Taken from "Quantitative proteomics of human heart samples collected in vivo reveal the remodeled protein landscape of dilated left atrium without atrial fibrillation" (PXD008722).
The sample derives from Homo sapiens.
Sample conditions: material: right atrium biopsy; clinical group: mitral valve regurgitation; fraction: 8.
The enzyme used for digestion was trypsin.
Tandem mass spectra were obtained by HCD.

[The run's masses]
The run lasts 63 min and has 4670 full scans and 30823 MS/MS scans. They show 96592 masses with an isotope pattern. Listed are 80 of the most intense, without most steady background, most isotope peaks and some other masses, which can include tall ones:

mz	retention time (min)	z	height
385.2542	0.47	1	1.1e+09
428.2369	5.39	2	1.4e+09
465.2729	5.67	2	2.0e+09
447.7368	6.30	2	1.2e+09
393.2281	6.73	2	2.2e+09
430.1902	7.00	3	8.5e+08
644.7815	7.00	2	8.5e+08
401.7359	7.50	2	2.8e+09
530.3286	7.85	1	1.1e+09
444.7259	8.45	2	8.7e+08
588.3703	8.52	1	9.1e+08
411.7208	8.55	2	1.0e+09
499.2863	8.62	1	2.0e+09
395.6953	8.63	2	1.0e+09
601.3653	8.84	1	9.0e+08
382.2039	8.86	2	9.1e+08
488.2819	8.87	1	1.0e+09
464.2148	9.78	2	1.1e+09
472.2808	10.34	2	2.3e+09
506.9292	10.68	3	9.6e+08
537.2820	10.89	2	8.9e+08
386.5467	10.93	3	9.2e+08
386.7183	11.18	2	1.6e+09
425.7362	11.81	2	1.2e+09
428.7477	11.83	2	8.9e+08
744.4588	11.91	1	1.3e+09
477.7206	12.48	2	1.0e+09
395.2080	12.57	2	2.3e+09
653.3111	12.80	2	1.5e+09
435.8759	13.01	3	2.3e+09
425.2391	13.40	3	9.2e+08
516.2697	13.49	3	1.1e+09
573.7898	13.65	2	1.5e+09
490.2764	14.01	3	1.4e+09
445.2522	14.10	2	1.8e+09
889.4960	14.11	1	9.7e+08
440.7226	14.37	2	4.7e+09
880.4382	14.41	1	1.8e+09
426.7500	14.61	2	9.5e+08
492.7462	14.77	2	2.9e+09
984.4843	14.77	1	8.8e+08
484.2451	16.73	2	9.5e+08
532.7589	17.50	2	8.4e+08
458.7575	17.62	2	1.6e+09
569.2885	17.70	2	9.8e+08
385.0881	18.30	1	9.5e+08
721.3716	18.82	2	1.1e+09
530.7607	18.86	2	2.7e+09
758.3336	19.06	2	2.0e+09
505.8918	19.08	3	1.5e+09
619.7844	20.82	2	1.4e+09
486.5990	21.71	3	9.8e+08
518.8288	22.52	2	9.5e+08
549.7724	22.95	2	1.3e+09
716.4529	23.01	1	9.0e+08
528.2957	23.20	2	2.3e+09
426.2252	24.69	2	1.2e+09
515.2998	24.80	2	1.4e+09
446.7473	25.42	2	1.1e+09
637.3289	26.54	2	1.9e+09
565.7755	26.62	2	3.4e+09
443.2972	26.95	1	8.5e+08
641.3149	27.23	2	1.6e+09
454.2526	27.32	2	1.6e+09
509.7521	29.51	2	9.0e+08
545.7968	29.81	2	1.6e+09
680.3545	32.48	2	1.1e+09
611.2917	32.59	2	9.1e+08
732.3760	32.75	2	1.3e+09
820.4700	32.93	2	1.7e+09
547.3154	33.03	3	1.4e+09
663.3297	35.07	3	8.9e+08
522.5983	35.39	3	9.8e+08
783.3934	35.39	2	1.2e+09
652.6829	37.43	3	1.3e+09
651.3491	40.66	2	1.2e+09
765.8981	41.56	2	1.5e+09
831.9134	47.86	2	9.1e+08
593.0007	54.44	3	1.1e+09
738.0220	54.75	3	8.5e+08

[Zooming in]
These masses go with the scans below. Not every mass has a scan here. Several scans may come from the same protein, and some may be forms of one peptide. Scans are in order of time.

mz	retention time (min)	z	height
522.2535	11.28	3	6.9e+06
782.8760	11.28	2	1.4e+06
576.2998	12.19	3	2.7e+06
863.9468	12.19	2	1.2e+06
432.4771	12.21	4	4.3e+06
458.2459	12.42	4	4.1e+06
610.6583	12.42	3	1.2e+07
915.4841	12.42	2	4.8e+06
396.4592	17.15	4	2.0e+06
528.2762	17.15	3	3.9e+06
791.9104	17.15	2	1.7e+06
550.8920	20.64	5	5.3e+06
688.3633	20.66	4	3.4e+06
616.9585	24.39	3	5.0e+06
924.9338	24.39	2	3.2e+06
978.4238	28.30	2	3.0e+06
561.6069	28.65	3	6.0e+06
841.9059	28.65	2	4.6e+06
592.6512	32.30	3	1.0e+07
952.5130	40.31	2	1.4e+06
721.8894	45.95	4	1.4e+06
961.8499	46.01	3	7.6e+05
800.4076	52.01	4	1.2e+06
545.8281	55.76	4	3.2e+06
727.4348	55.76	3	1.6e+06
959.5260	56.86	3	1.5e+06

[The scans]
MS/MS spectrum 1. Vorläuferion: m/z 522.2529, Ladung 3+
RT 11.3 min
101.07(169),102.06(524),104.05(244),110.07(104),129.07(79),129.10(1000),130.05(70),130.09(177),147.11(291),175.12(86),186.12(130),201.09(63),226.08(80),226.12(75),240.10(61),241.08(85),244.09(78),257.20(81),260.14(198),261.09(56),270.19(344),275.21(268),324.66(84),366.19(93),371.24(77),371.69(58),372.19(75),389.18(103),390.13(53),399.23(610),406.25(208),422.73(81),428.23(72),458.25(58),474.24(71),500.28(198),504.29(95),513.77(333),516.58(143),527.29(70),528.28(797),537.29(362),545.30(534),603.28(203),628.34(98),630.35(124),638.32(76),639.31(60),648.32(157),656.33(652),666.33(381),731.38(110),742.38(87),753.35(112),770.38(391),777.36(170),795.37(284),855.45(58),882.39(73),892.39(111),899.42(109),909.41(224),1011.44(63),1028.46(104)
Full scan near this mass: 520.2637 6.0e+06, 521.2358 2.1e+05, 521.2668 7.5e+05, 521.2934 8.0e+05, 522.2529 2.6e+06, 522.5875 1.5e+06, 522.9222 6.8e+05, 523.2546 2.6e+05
Best hit: RLEEQNEEMMKK
How sure: high, 99%
Peak labels: 101.07 immonium Q; 102.06 immonium E; 104.05 immonium M; 129.10 y1-H2O; 130.09 y1-NH3; 147.11 y1; 226.08 internal NE-H2O; 244.09 internal NE; 257.20 y2-H2O; 260.14 internal MK; 261.09 internal EM; 270.19 b2; 275.21 y2; 324.66 y5-H2O++; 371.24 a3; 389.18 y6-H2O++; 390.13 internal EEM; 399.23 b3; 406.25 y3; 500.28 a4; 516.58 prec-NH3+++; 528.28 b4; 537.29 y4; 628.34 a5; 638.32 b5-H2O; 639.31 b5-NH3; 648.32 y5-H2O; 656.33 b5; 666.33 y5; 742.38 a6; 753.35 b6-NH3; 770.38 b6; 777.36 y6-H2O; 795.37 y6; 882.39 b7-NH3; 892.39 y7-NH3; 899.42 b7; 909.41 y7; 1011.44 b8-NH3; 1028.46 b8

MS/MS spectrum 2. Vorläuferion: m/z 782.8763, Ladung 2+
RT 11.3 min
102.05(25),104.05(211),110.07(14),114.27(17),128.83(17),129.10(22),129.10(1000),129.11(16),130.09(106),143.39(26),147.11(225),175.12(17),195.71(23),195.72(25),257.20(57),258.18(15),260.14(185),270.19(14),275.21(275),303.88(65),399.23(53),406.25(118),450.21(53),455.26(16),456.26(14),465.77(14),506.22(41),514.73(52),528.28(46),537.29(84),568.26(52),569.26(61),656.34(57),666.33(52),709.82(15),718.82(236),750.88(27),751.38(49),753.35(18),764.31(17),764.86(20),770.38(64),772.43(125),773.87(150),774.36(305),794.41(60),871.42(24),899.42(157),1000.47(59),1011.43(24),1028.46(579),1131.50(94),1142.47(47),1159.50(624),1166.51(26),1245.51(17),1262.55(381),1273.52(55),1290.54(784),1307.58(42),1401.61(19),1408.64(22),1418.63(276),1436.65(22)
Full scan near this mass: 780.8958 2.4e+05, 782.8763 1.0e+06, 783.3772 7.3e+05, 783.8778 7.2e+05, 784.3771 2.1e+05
The same neutral mass as scan 1, at another charge and at about the same time. Recurring here: scan 1's b6, b7, b8, y1, y2, y3, y4 and y5.
Best hit: RLEEQNEEMMKK
How sure: high, 99%
Peak labels: 102.05 immonium E; 104.05 immonium M; 129.10 y1-H2O; 130.09 y1-NH3; 147.11 y1; 257.20 y2-H2O; 258.18 y2-NH3; 260.14 internal MK; 270.19 b2; 275.21 y2; 399.23 b3; 406.25 y3; 450.21 b7++; 506.22 b8-NH3++; 514.73 b8++; 528.28 b4; 537.29 y4; 656.34 b5; 666.33 y5; 709.82 b11++; 753.35 b6-NH3; 770.38 b6; 773.87 prec-H2O++; 774.36 prec-NH3++; 871.42 a7; 899.42 b7; 1000.47 a8; 1011.43 b8-NH3; 1028.46 b8; 1131.50 a9; 1142.47 b9-NH3; 1159.50 b9; 1166.51 y9; 1262.55 a10; 1273.52 b10-NH3; 1290.54 b10; 1401.61 b11-NH3; 1408.64 y11; 1418.63 b11

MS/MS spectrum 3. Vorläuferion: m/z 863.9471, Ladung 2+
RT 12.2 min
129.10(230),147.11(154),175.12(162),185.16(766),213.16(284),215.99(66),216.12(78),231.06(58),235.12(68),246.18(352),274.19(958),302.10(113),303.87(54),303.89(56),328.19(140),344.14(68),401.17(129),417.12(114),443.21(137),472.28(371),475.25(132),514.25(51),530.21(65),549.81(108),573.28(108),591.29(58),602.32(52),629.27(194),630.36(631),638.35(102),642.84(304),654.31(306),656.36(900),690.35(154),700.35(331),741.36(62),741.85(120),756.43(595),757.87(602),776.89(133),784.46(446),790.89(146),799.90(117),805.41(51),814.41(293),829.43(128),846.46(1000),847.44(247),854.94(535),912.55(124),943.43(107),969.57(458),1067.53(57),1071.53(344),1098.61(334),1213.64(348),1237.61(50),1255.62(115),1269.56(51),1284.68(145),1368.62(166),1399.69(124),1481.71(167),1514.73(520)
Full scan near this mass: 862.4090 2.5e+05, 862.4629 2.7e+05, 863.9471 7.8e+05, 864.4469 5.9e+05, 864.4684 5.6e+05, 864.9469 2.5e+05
Best hit: VIDDADEGKKPSPEVK
How sure: high, 99%
Peak labels: 129.10 y1-H2O; 147.11 y1; 185.16 a2; 213.16 b2; 231.06 internal DD; 246.18 y2; 302.10 internal DDA; 328.19 b3; 344.14 internal IDD; 417.12 internal DDAD; 443.21 b4; 472.28 y4; 514.25 b5; 549.81 y10++; 629.27 b6; 638.35 y6-H2O; 642.84 y12++; 656.36 y6; 700.35 y13++; 741.36 b14++; 757.87 y14++; 784.46 y7; 790.89 b15++; 805.41 y15-H2O++; 814.41 y15++; 854.94 prec-H2O++; 912.55 y8; 943.43 b9; 969.57 y9; 1071.53 b10; 1098.61 y10; 1213.64 y11; 1237.61 b12-H2O; 1255.62 b12; 1284.68 y12; 1399.69 y13; 1481.71 b14; 1514.73 y14

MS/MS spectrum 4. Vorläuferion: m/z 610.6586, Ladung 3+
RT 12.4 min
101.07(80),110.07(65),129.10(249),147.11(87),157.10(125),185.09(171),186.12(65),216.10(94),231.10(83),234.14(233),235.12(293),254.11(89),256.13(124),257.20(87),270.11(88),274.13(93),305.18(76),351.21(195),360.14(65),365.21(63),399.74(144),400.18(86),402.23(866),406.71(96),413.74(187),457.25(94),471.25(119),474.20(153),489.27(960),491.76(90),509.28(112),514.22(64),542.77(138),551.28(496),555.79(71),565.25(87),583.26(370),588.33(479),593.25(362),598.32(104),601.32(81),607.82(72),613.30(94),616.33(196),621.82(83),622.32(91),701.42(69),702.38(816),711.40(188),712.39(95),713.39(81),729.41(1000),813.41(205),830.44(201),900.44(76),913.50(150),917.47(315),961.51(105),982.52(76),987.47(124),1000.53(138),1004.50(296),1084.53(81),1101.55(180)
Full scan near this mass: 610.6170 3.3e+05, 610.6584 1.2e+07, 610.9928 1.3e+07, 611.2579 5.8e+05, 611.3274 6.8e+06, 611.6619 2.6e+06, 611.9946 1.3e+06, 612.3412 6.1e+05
Best hit: KKETELPSSQNVSPASK
How sure: high, 99%
Peak labels: 101.07 immonium Q; 129.10 b2++; 147.11 y1; 157.10 internal PS-CO; 185.09 internal PS; 216.10 internal SQ; 231.10 internal ET; 234.14 y2; 256.13 internal SPA; 257.20 b2; 305.18 y3; 360.14 internal ETE; 365.21 b6++; 400.18 internal PSSQ; 402.23 y4; 406.71 y8-H2O++; 413.74 b7++; 457.25 b8++; 471.25 y5-H2O; 489.27 y5; 491.76 b9-H2O++; 514.22 internal PSSQN; 542.77 y11-NH3++; 551.28 y11++; 555.79 b10-H2O++; 588.33 y6; 598.32 b5-H2O; 607.82 y12++; 613.30 b11-NH3++; 616.33 b5; 621.82 b11++; 622.32 b11++ isotope; 701.42 a6; 702.38 y7; 711.40 b6-H2O; 729.41 b6; 813.41 y8-NH3; 830.44 y8; 900.44 y9-NH3; 913.50 b8; 917.47 y9; 982.52 b9-H2O; 987.47 y10-NH3; 1000.53 b9; 1004.50 y10; 1084.53 y11-NH3; 1101.55 y11

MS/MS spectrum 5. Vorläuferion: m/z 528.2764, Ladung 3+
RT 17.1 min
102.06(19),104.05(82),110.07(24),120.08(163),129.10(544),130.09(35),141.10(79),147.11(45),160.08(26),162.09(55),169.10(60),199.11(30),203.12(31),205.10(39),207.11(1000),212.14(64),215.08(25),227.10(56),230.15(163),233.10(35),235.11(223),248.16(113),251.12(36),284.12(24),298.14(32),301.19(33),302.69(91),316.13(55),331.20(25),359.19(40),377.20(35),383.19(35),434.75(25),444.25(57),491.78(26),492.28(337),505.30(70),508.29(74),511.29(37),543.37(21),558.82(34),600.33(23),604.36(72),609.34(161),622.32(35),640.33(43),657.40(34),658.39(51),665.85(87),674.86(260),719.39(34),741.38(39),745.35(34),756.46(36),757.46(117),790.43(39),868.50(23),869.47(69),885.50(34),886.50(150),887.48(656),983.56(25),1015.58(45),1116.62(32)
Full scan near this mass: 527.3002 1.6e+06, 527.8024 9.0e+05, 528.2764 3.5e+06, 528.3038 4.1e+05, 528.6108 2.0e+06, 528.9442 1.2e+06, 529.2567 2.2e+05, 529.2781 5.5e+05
Best hit: SFMTTKPADVKETK
How sure: high, 99%
Peak labels: 102.06 immonium E; 104.05 immonium M; 120.08 immonium F; 129.10 y1-H2O; 130.09 y1-NH3; 141.10 internal PA-CO; 147.11 y1; 169.10 internal PA; 205.10 internal MT-CO; 207.11 a2; 215.08 internal MT-H2O; 230.15 y2-H2O; 233.10 internal MT; 235.11 b2; 248.16 y2; 284.12 internal PAD; 302.69 y5++; 331.20 internal TTK; 359.19 y3-H2O; 377.20 y3; 383.19 internal PADV; 444.25 y8++; 505.30 y4; 508.29 y9++; 511.29 internal PADVK; 558.82 y10++; 600.33 y11-H2O++; 604.36 y5; 609.34 y11++; 640.33 internal PADVKE; 665.85 y12-H2O++; 674.86 y12++; 719.39 y6; 790.43 y7; 869.47 y8-H2O; 887.48 y8; 1015.58 y9; 1116.62 y10

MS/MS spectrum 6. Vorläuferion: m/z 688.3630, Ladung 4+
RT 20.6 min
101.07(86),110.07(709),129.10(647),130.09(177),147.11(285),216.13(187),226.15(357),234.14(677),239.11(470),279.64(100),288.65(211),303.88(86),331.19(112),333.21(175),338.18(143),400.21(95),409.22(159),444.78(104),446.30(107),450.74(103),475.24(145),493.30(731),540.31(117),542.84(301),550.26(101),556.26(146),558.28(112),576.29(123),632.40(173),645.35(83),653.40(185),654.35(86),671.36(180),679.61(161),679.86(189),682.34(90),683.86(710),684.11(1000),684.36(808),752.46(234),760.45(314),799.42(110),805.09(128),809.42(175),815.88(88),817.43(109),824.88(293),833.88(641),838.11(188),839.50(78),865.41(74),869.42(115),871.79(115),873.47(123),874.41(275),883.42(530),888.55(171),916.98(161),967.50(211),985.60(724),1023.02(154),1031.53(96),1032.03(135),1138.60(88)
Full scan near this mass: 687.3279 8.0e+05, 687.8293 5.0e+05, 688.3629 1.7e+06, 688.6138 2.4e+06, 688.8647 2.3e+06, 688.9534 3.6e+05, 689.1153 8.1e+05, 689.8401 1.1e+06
Best hit: HTVHTIQTSKDDTSDVPKQSVLVSK
How sure: high, 99%
Peak labels: 101.07 immonium Q; 110.07 immonium H; 129.10 y1-H2O; 130.09 y1-NH3; 147.11 y1; 216.13 y2-H2O; 226.15 internal PK; 234.14 y2; 239.11 b2; 279.64 b5-H2O++; 288.65 b5++; 333.21 y3; 338.18 b3; 400.21 b7-H2O++; 409.22 b7++; 444.78 y8++; 446.30 y4; 450.74 b8-H2O++; 475.24 b4; 493.30 y9++; 540.31 internal PKQSV; 542.84 y10++; 556.26 b15+++; 558.28 b5-H2O; 576.29 b5; 632.40 y6; 653.40 internal PKQSVL; 671.36 b6-H2O; 682.34 b12++; 683.86 prec-H2O++++; 684.11 prec-NH3++++; 684.36 prec-NH3++++ isotope; 760.45 y7; 799.42 b7-H2O; 805.09 y22+++; 809.42 y15++; 817.43 b7; 824.88 b15-H2O++; 833.88 b15++; 838.11 y23+++; 871.79 y24+++; 873.47 y16++; 874.41 b16-H2O++; 883.42 b16++; 888.55 y8; 916.98 y17++; 967.50 y18++; 985.60 y9; 1023.02 y19-NH3++; 1031.53 y19++; 1032.03 y19++ isotope; 1138.60 y21++

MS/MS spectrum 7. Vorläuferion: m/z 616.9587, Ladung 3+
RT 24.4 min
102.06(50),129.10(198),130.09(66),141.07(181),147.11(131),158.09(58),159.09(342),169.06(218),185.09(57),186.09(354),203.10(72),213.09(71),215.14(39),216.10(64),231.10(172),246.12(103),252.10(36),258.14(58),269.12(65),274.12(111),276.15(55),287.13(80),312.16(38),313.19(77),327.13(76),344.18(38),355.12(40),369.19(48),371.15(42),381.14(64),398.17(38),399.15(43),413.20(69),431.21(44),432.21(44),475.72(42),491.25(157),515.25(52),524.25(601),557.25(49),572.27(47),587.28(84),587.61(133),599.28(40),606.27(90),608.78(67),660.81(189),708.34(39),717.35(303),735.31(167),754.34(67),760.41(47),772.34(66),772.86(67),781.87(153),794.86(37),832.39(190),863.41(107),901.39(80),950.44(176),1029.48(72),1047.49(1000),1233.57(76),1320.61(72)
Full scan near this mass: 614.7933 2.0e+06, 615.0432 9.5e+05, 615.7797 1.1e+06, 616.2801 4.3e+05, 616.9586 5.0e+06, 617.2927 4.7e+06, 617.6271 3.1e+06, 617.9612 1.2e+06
Best hit: ANTELSWPSKEDSQEK
How sure: high, 99%
Peak labels: 102.06 immonium E; 129.10 y1-H2O; 130.09 y1-NH3; 147.11 y1; 158.09 a2; 159.09 immonium W; 169.06 b2-NH3; 185.09 internal PS; 186.09 b2; 203.10 internal TE-CO; 213.09 internal TE-H2O; 216.10 internal NT; 231.10 internal TE; 246.12 y4++; 258.14 y2-H2O; 269.12 b3-H2O; 274.12 internal SW; 276.15 y2; 287.13 b3; 313.19 internal PSK; 344.18 internal TEL; 398.17 b4-H2O; 399.15 b4-NH3; 431.21 internal TELS; 432.21 y7++; 475.72 y8++; 491.25 y4; 515.25 y9-H2O++; 524.25 y9++; 557.25 internal PSKED; 606.27 y5; 608.78 y10-NH3++; 660.81 y11++; 708.34 y12-H2O++; 717.35 y12++; 735.31 y6; 772.86 y13-H2O++; 781.87 y13++; 832.39 y14++; 863.41 y7; 950.44 y8; 1029.48 y9-H2O; 1047.49 y9; 1233.57 y10; 1320.61 y11

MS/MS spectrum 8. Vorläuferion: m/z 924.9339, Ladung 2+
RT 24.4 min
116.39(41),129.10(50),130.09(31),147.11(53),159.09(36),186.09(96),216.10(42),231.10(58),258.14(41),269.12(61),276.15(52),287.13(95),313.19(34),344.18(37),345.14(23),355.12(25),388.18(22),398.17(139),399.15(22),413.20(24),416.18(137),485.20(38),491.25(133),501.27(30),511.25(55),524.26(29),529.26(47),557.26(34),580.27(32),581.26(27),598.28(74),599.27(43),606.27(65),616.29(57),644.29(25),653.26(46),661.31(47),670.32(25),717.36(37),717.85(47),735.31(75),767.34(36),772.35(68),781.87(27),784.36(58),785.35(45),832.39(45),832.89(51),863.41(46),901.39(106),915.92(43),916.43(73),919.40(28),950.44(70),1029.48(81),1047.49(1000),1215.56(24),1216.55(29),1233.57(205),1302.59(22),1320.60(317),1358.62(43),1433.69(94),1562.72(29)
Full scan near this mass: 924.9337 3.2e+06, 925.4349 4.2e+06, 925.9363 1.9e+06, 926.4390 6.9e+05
The same neutral mass as scan 7, at another charge and at about the same time. Shared peaks include that scan's y7, y8, y9, y9++, y10, y11, y13++ and y14++.
Best hit: ANTELSWPSKEDSQEK
How sure: high, 99%
Peak labels: 129.10 y1-H2O; 130.09 y1-NH3; 147.11 y1; 159.09 immonium W; 186.09 b2; 216.10 internal NT; 231.10 internal TE; 258.14 y2-H2O; 269.12 b3-H2O; 276.15 y2; 287.13 b3; 313.19 internal PSK; 344.18 internal TEL; 345.14 internal NTE; 388.18 a4; 398.17 b4-H2O; 416.18 b4; 491.25 y4; 501.27 a5; 511.25 b5-H2O; 524.26 y9++; 529.26 b5; 598.28 b6-H2O; 599.27 b6-NH3; 606.27 y5; 616.29 b6; 644.29 internal PSKEDS; 735.31 y6; 781.87 y13++; 784.36 b7-H2O; 832.39 y14++; 832.89 y14++ isotope; 863.41 y7; 915.92 prec-H2O++; 916.43 prec-NH3++; 950.44 y8; 1029.48 y9-H2O; 1047.49 y9; 1215.56 y10-H2O; 1216.55 y10-NH3; 1233.57 y10; 1302.59 y11-H2O; 1320.60 y11; 1358.62 b12; 1433.69 y12; 1562.72 y13

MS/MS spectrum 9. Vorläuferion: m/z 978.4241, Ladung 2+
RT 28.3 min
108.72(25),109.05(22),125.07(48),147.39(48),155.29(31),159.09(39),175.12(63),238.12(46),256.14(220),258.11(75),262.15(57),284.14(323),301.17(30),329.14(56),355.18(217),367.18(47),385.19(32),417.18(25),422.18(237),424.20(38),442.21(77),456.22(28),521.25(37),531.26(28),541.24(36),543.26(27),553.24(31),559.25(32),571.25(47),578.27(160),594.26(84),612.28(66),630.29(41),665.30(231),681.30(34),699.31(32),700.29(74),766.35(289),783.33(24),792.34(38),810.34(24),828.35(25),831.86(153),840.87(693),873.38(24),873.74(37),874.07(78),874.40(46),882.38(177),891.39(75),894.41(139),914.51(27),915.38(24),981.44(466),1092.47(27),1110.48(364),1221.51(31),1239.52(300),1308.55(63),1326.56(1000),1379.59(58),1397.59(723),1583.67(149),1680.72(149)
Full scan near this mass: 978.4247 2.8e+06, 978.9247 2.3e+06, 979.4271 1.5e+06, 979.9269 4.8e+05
Best hit: SSTPWASEESQTSGVC[Carbamidomethyl]SR
How sure: high, 99%
Peak labels: 159.09 immonium W; 175.12 y1; 256.14 internal PW-CO; 258.11 b3-H2O; 262.15 y2; 284.14 internal PW; 355.18 internal PWA; 367.18 internal TPW-H2O; 385.19 internal TPW; 422.18 y3; 442.21 internal PWAS; 456.22 internal TPWA; 521.25 y4; 531.26 a5; 541.24 b5-H2O; 559.25 b5; 571.25 internal PWASE; 578.27 y5; 612.28 b6-H2O; 630.29 b6; 665.30 y6; 699.31 y13++; 700.29 internal PWASEE; 766.35 y7; 783.33 y14-H2O++; 792.34 y14++; 828.35 b8-H2O; 831.86 y15-H2O++; 840.87 y15++; 882.38 y16-H2O++; 891.39 y16++; 894.41 y8; 981.44 y9; 1092.47 y10-H2O; 1110.48 y10; 1221.51 y11-H2O; 1239.52 y11; 1308.55 y12-H2O; 1326.56 y12; 1379.59 y13-H2O; 1397.59 y13; 1583.67 y14; 1680.72 y15

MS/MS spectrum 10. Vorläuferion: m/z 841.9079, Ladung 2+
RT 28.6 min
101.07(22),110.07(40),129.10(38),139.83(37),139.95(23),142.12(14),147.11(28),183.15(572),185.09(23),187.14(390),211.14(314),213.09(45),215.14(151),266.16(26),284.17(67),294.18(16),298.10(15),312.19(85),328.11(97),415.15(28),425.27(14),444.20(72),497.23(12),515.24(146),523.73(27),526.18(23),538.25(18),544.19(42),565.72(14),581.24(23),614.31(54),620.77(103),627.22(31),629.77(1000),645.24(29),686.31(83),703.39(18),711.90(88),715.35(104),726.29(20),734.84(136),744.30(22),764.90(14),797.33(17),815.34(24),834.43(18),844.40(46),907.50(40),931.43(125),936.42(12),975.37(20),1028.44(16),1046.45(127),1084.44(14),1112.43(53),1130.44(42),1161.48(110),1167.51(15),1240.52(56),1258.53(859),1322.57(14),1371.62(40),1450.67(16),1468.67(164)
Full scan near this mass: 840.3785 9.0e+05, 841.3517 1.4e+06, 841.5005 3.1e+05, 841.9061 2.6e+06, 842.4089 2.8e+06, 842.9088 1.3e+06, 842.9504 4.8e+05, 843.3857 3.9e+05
Best hit: TIPLPDDSETVAC[Carbamidomethyl]HK
How sure: high, 99%
Peak labels: 110.07 immonium H; 129.10 y1-H2O; 147.11 y1; 183.15 internal IP-CO; 185.09 internal PD-CO; 187.14 a2; 211.14 internal IP; 213.09 internal PD; 215.14 b2; 266.16 y2-H2O; 284.17 y2; 294.18 b3-H2O; 298.10 internal C[Carbamidomethyl]H; 312.19 b3; 328.11 internal PDD; 415.15 internal PDDS; 425.27 b4; 444.20 y3; 497.23 y4-H2O; 515.24 y4; 523.73 y9++; 538.25 internal PLPDD; 544.19 internal PDDSE; 581.24 y10++; 614.31 y5; 620.77 y11-H2O++; 629.77 y11++; 645.24 internal PDDSET; 686.31 y12++; 715.35 y6; 734.84 y13++; 844.40 y7; 931.43 y8; 1028.44 y9-H2O; 1046.45 y9; 1161.48 y10; 1240.52 y11-H2O; 1258.53 y11; 1371.62 y12; 1450.67 y13-H2O; 1468.67 y13

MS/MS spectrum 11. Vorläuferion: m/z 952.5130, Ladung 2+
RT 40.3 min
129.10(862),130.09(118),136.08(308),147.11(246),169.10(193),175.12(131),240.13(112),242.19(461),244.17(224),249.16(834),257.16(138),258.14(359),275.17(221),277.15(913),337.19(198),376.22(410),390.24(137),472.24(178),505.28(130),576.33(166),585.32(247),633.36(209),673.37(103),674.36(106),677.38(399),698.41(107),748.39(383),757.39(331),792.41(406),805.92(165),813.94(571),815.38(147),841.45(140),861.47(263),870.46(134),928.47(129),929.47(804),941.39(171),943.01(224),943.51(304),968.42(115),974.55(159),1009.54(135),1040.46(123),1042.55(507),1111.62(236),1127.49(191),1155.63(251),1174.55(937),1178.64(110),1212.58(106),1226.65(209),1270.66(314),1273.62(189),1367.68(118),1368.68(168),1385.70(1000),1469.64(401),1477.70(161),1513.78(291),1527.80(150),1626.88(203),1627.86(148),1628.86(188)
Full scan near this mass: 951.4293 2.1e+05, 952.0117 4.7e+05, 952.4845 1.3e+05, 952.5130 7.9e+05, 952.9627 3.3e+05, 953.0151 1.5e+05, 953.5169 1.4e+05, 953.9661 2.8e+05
Best hit: YILKDDILHDTSLTQK at M+1
How sure: high, 99%
Peak labels: 129.10 y1-H2O; 130.09 y1-NH3; 136.08 immonium Y; 147.11 y1; 242.19 internal LK; 249.16 a2; 257.16 y2-H2O; 258.14 y2-NH3; 275.17 y2; 277.15 b2; 376.22 y3; 390.24 b3; 472.24 internal LKDD; 576.33 y5; 633.36 b5; 677.38 y6; 748.39 b6; 757.39 y13++; 792.41 y7; 805.92 b14-H2O++; 813.94 y14++; 861.47 b7; 929.47 y8; 943.01 prec-H2O++; 943.51 prec-H2O++ isotope; 974.55 b8; 1042.55 y9; 1111.62 b9; 1155.63 y10; 1226.65 b10; 1270.66 y11; 1367.68 y12-H2O; 1368.68 y12-H2O isotope; 1385.70 y12; 1513.78 y13; 1527.80 b13; 1626.88 y14; 1628.86 b14

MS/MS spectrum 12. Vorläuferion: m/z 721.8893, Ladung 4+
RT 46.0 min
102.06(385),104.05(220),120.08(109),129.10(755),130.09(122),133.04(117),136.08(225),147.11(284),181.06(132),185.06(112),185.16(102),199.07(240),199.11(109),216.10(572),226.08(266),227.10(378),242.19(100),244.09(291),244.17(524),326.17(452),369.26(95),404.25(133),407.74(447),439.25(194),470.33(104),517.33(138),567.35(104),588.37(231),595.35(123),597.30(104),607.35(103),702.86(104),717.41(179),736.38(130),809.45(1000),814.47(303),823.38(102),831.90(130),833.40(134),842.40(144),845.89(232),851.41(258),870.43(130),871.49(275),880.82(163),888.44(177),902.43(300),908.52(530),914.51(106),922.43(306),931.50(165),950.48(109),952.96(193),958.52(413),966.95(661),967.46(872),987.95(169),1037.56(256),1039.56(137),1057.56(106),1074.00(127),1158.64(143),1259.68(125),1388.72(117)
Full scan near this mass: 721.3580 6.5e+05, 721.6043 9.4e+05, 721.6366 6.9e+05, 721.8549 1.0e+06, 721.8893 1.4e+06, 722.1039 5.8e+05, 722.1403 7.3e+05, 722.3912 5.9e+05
Best hit: NEPEVIKPYSPLKETSLSGPEALSAVK at M+1
How sure: high, 99%
Peak labels: 102.06 immonium E; 129.10 y1-H2O; 130.09 y1-NH3; 136.08 immonium Y; 147.11 y1; 216.10 a2; 226.08 b2-H2O; 244.09 b2; 326.17 internal PEV; 404.25 y4; 407.74 y8++; 439.25 internal PEVI; 517.33 y5; 567.35 internal PEVIK; 588.37 y6; 717.41 y7; 814.47 y8; 871.49 y9; 880.82 y25+++; 958.52 y10; 1037.56 y20++; 1158.64 y12; 1259.68 y13; 1388.72 y14

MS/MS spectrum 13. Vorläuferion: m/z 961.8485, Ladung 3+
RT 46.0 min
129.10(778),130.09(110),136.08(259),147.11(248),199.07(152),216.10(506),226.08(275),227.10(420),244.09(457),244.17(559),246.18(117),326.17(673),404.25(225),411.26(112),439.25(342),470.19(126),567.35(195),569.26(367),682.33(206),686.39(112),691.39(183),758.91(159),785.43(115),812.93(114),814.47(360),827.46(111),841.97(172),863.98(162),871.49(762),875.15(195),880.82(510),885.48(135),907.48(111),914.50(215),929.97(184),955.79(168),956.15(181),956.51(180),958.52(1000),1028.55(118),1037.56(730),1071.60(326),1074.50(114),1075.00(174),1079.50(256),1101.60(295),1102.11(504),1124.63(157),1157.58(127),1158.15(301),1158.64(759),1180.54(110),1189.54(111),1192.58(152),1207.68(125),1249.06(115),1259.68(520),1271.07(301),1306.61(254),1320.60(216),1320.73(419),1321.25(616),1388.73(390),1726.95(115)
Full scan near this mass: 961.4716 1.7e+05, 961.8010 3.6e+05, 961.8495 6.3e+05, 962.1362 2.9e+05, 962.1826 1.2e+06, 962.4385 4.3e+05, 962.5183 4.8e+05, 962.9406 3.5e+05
Best hit: NEPEVIKPYSPLKETSLSGPEALSAVK
How sure: high, 99%
Peak labels: 129.10 y1-H2O; 130.09 y1-NH3; 136.08 immonium Y; 147.11 y1; 216.10 a2; 226.08 b2-H2O; 227.10 internal EP; 244.09 b2; 246.18 y2; 326.17 internal PEV; 404.25 y4; 439.25 internal PEVI; 470.19 b4; 567.35 internal PEVIK; 569.26 b5; 682.33 b6; 686.39 internal PYSPLK; 758.91 y15++; 812.93 b14++; 814.47 y8; 863.98 y17++; 871.49 y9; 880.82 y25+++; 907.48 b8; 958.52 y10; 1028.55 y20-H2O++; 1037.56 y20++; 1071.60 y11; 1101.60 y21++; 1102.11 y21++ isotope; 1157.58 b10; 1158.15 y22++; 1158.64 y12; 1207.68 y23++; 1259.68 y13; 1320.73 y25++; 1388.73 y14; 1726.95 y17

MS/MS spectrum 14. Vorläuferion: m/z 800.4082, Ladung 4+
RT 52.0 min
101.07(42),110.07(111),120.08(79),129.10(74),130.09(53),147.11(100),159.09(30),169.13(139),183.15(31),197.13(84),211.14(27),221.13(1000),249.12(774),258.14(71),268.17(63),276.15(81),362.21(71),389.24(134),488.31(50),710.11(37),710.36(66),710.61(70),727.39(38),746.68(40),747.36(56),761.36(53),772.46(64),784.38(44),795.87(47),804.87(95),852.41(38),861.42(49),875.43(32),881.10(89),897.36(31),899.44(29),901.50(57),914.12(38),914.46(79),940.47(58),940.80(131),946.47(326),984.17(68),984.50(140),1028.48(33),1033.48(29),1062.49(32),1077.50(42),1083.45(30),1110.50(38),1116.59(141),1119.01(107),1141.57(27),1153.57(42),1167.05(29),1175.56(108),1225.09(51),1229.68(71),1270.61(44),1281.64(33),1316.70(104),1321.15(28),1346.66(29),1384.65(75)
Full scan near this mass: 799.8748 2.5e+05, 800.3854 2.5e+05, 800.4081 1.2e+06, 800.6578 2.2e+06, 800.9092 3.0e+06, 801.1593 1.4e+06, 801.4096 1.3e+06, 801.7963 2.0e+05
Best hit: TFLPVALSC[Carbamidomethyl]RDEIENHSLSQEGNLVLEK
How sure: high, 99%
Peak labels: 101.07 immonium Q; 110.07 immonium H; 120.08 immonium F; 129.10 y1-H2O; 130.09 y1-NH3; 147.11 y1; 169.13 internal PV-CO; 183.15 internal LP-CO; 197.13 internal PV; 211.14 internal LP; 221.13 a2; 249.12 b2; 258.14 y2-H2O; 268.17 internal PVA; 276.15 y2; 362.21 b3; 389.24 y3; 488.31 y4; 710.11 y25++++; 710.36 y25++++ isotope; 710.61 y25++++ 2nd isotope; 727.39 y13++; 772.46 y7; 881.10 y23+++; 901.50 y8; 914.12 y24+++; 914.46 y24+++ isotope; 946.47 y25+++; 984.17 y26+++; 984.50 y26+++ isotope; 1116.59 y10; 1229.68 y11; 1316.70 y12; 1321.15 y23++

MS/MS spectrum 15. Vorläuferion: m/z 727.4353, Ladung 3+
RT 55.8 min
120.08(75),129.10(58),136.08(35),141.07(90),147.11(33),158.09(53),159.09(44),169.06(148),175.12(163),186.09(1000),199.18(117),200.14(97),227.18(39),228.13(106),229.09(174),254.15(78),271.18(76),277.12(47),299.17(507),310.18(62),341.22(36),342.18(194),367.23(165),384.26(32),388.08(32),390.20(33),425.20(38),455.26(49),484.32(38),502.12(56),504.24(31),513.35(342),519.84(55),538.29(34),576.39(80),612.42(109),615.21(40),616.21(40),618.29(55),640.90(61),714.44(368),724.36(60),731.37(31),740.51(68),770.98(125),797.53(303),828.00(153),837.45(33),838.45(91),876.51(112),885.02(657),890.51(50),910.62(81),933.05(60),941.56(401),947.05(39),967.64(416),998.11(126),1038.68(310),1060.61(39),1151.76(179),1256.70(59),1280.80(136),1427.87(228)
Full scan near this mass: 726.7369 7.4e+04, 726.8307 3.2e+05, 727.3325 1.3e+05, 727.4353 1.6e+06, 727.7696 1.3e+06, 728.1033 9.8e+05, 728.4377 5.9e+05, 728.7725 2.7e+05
Best hit: ANLINNIFELAGLGKVPLKR
How sure: high, 99%
Peak labels: 120.08 immonium F; 158.09 a2; 169.06 b2-NH3; 175.12 y1; 186.09 b2; 199.18 internal LI-CO; 200.14 y3-NH3++; 227.18 internal LI; 228.13 internal NL; 229.09 internal NN; 271.18 a3; 277.12 internal FE; 299.17 b3; 341.22 internal NLI; 342.18 internal INN; 390.20 internal IFE; 455.26 internal NLIN; 484.32 y9++; 504.24 internal NIFE; 513.35 y4; 519.84 y10++; 576.39 y11++; 612.42 y5; 640.90 y12++; 714.44 y13++; 740.51 y6; 770.98 y14++; 797.53 y7; 828.00 y15++; 876.51 y16-NH3++; 885.02 y16++; 910.62 y8; 933.05 y17-NH3++; 941.56 y17++; 967.64 y9; 998.11 y18++; 1038.68 y10; 1151.76 y11; 1280.80 y12; 1427.87 y13

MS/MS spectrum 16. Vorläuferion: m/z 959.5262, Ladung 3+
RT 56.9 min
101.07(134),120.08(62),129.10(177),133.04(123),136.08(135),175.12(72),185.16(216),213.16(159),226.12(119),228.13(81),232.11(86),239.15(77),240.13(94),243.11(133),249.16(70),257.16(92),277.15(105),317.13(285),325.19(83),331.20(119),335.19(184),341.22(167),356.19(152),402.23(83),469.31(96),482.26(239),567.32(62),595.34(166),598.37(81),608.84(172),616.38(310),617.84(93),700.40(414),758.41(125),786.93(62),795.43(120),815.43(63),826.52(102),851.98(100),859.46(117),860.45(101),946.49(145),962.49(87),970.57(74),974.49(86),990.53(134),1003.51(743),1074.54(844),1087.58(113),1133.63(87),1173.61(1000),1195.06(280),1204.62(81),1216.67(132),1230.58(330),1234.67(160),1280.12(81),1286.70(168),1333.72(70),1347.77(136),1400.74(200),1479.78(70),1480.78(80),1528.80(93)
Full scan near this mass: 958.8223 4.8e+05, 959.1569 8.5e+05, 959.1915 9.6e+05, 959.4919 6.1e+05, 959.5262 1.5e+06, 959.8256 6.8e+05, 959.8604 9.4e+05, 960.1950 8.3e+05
Best hit: LVQKFPLGSYTIQNIVAGSTYLFSTK at M+1
How sure: high, 99%
Peak labels: 101.07 immonium Q; 120.08 immonium F; 129.10 y1-H2O; 136.08 immonium Y; 185.16 a2; 213.16 b2; 228.13 internal VQ; 243.11 internal QN; 249.16 internal YL-CO; 257.16 internal QK; 277.15 internal YL; 335.19 y3; 341.22 b3; 356.19 internal IQN; 469.31 b4; 482.26 y4; 567.32 b10++; 595.34 y5; 598.37 b5-H2O; 608.84 b11-H2O++; 616.38 b5; 617.84 b11++; 758.41 y6; 786.93 b14-NH3++; 795.43 b14++; 826.52 b7; 851.98 b15++; 859.46 y7; 946.49 y8; 970.57 b9; 1003.51 y9; 1074.54 y10; 1133.63 b10; 1173.61 y11; 1216.67 b11-H2O; 1234.67 b11; 1286.70 y12; 1347.77 b12; 1400.74 y13; 1528.80 y14

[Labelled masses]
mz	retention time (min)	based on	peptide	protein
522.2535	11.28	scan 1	RLEEQNEEMMKK	CMYA5
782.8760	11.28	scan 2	RLEEQNEEMMKK	CMYA5
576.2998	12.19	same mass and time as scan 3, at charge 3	VIDDADEGKKPSPEVK	CMYA5
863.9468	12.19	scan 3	VIDDADEGKKPSPEVK	CMYA5
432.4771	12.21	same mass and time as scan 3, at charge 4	VIDDADEGKKPSPEVK	CMYA5
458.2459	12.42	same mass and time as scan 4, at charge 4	KKETELPSSQNVSPASK	CMYA5
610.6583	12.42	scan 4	KKETELPSSQNVSPASK	CMYA5
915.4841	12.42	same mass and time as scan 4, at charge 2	KKETELPSSQNVSPASK	CMYA5
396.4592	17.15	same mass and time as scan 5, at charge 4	SFMTTKPADVKETK	CMYA5
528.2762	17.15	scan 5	SFMTTKPADVKETK	CMYA5
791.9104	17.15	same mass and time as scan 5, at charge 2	SFMTTKPADVKETK	CMYA5
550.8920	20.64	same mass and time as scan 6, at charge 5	HTVHTIQTSKDDTSDVPKQSVLVSK	CMYA5
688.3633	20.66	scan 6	HTVHTIQTSKDDTSDVPKQSVLVSK	CMYA5
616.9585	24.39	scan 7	ANTELSWPSKEDSQEK	CMYA5
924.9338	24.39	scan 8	ANTELSWPSKEDSQEK	CMYA5
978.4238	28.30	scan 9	SSTPWASEESQTSGVC[Carbamidomethyl]SR	CMYA5
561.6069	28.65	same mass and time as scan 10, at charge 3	TIPLPDDSETVAC[Carbamidomethyl]HK	CMYA5
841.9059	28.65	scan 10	TIPLPDDSETVAC[Carbamidomethyl]HK	CMYA5
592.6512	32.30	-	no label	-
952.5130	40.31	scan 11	YILKDDILHDTSLTQK at M+1	CMYA5
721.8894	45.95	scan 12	NEPEVIKPYSPLKETSLSGPEALSAVK at M+1	CMYA5
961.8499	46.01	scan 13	NEPEVIKPYSPLKETSLSGPEALSAVK	CMYA5
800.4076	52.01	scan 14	TFLPVALSC[Carbamidomethyl]RDEIENHSLSQEGNLVLEK	CMYA5
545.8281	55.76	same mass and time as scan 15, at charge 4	ANLINNIFELAGLGKVPLKR	LNPEP
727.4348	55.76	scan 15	ANLINNIFELAGLGKVPLKR	LNPEP
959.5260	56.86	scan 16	LVQKFPLGSYTIQNIVAGSTYLFSTK at M+1	LNPEP

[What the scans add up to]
- Scans 1, 2, 3, 4, 5, 6, 7, 8, 9, 10, 11, 12, 13 and 14: 11 peptides of Cardiomyopathy-associated protein 5 (CMYA5, Q8N3K9). These scans cover residues 92-109, 1274-1300, 1539-1555, 1868-1881, 2024-2039, 2112-2127, 2634-2661, 2846-2870, 2988-3002, 3241-3256 and 3587-3598 of its 4069 residues.
- Scans 15 and 16: 2 peptides of Leucyl-cystinyl aminopeptidase (LNPEP, Q9UIQ6). These scans cover residues 729-748 and 952-977 of its 1025 residues.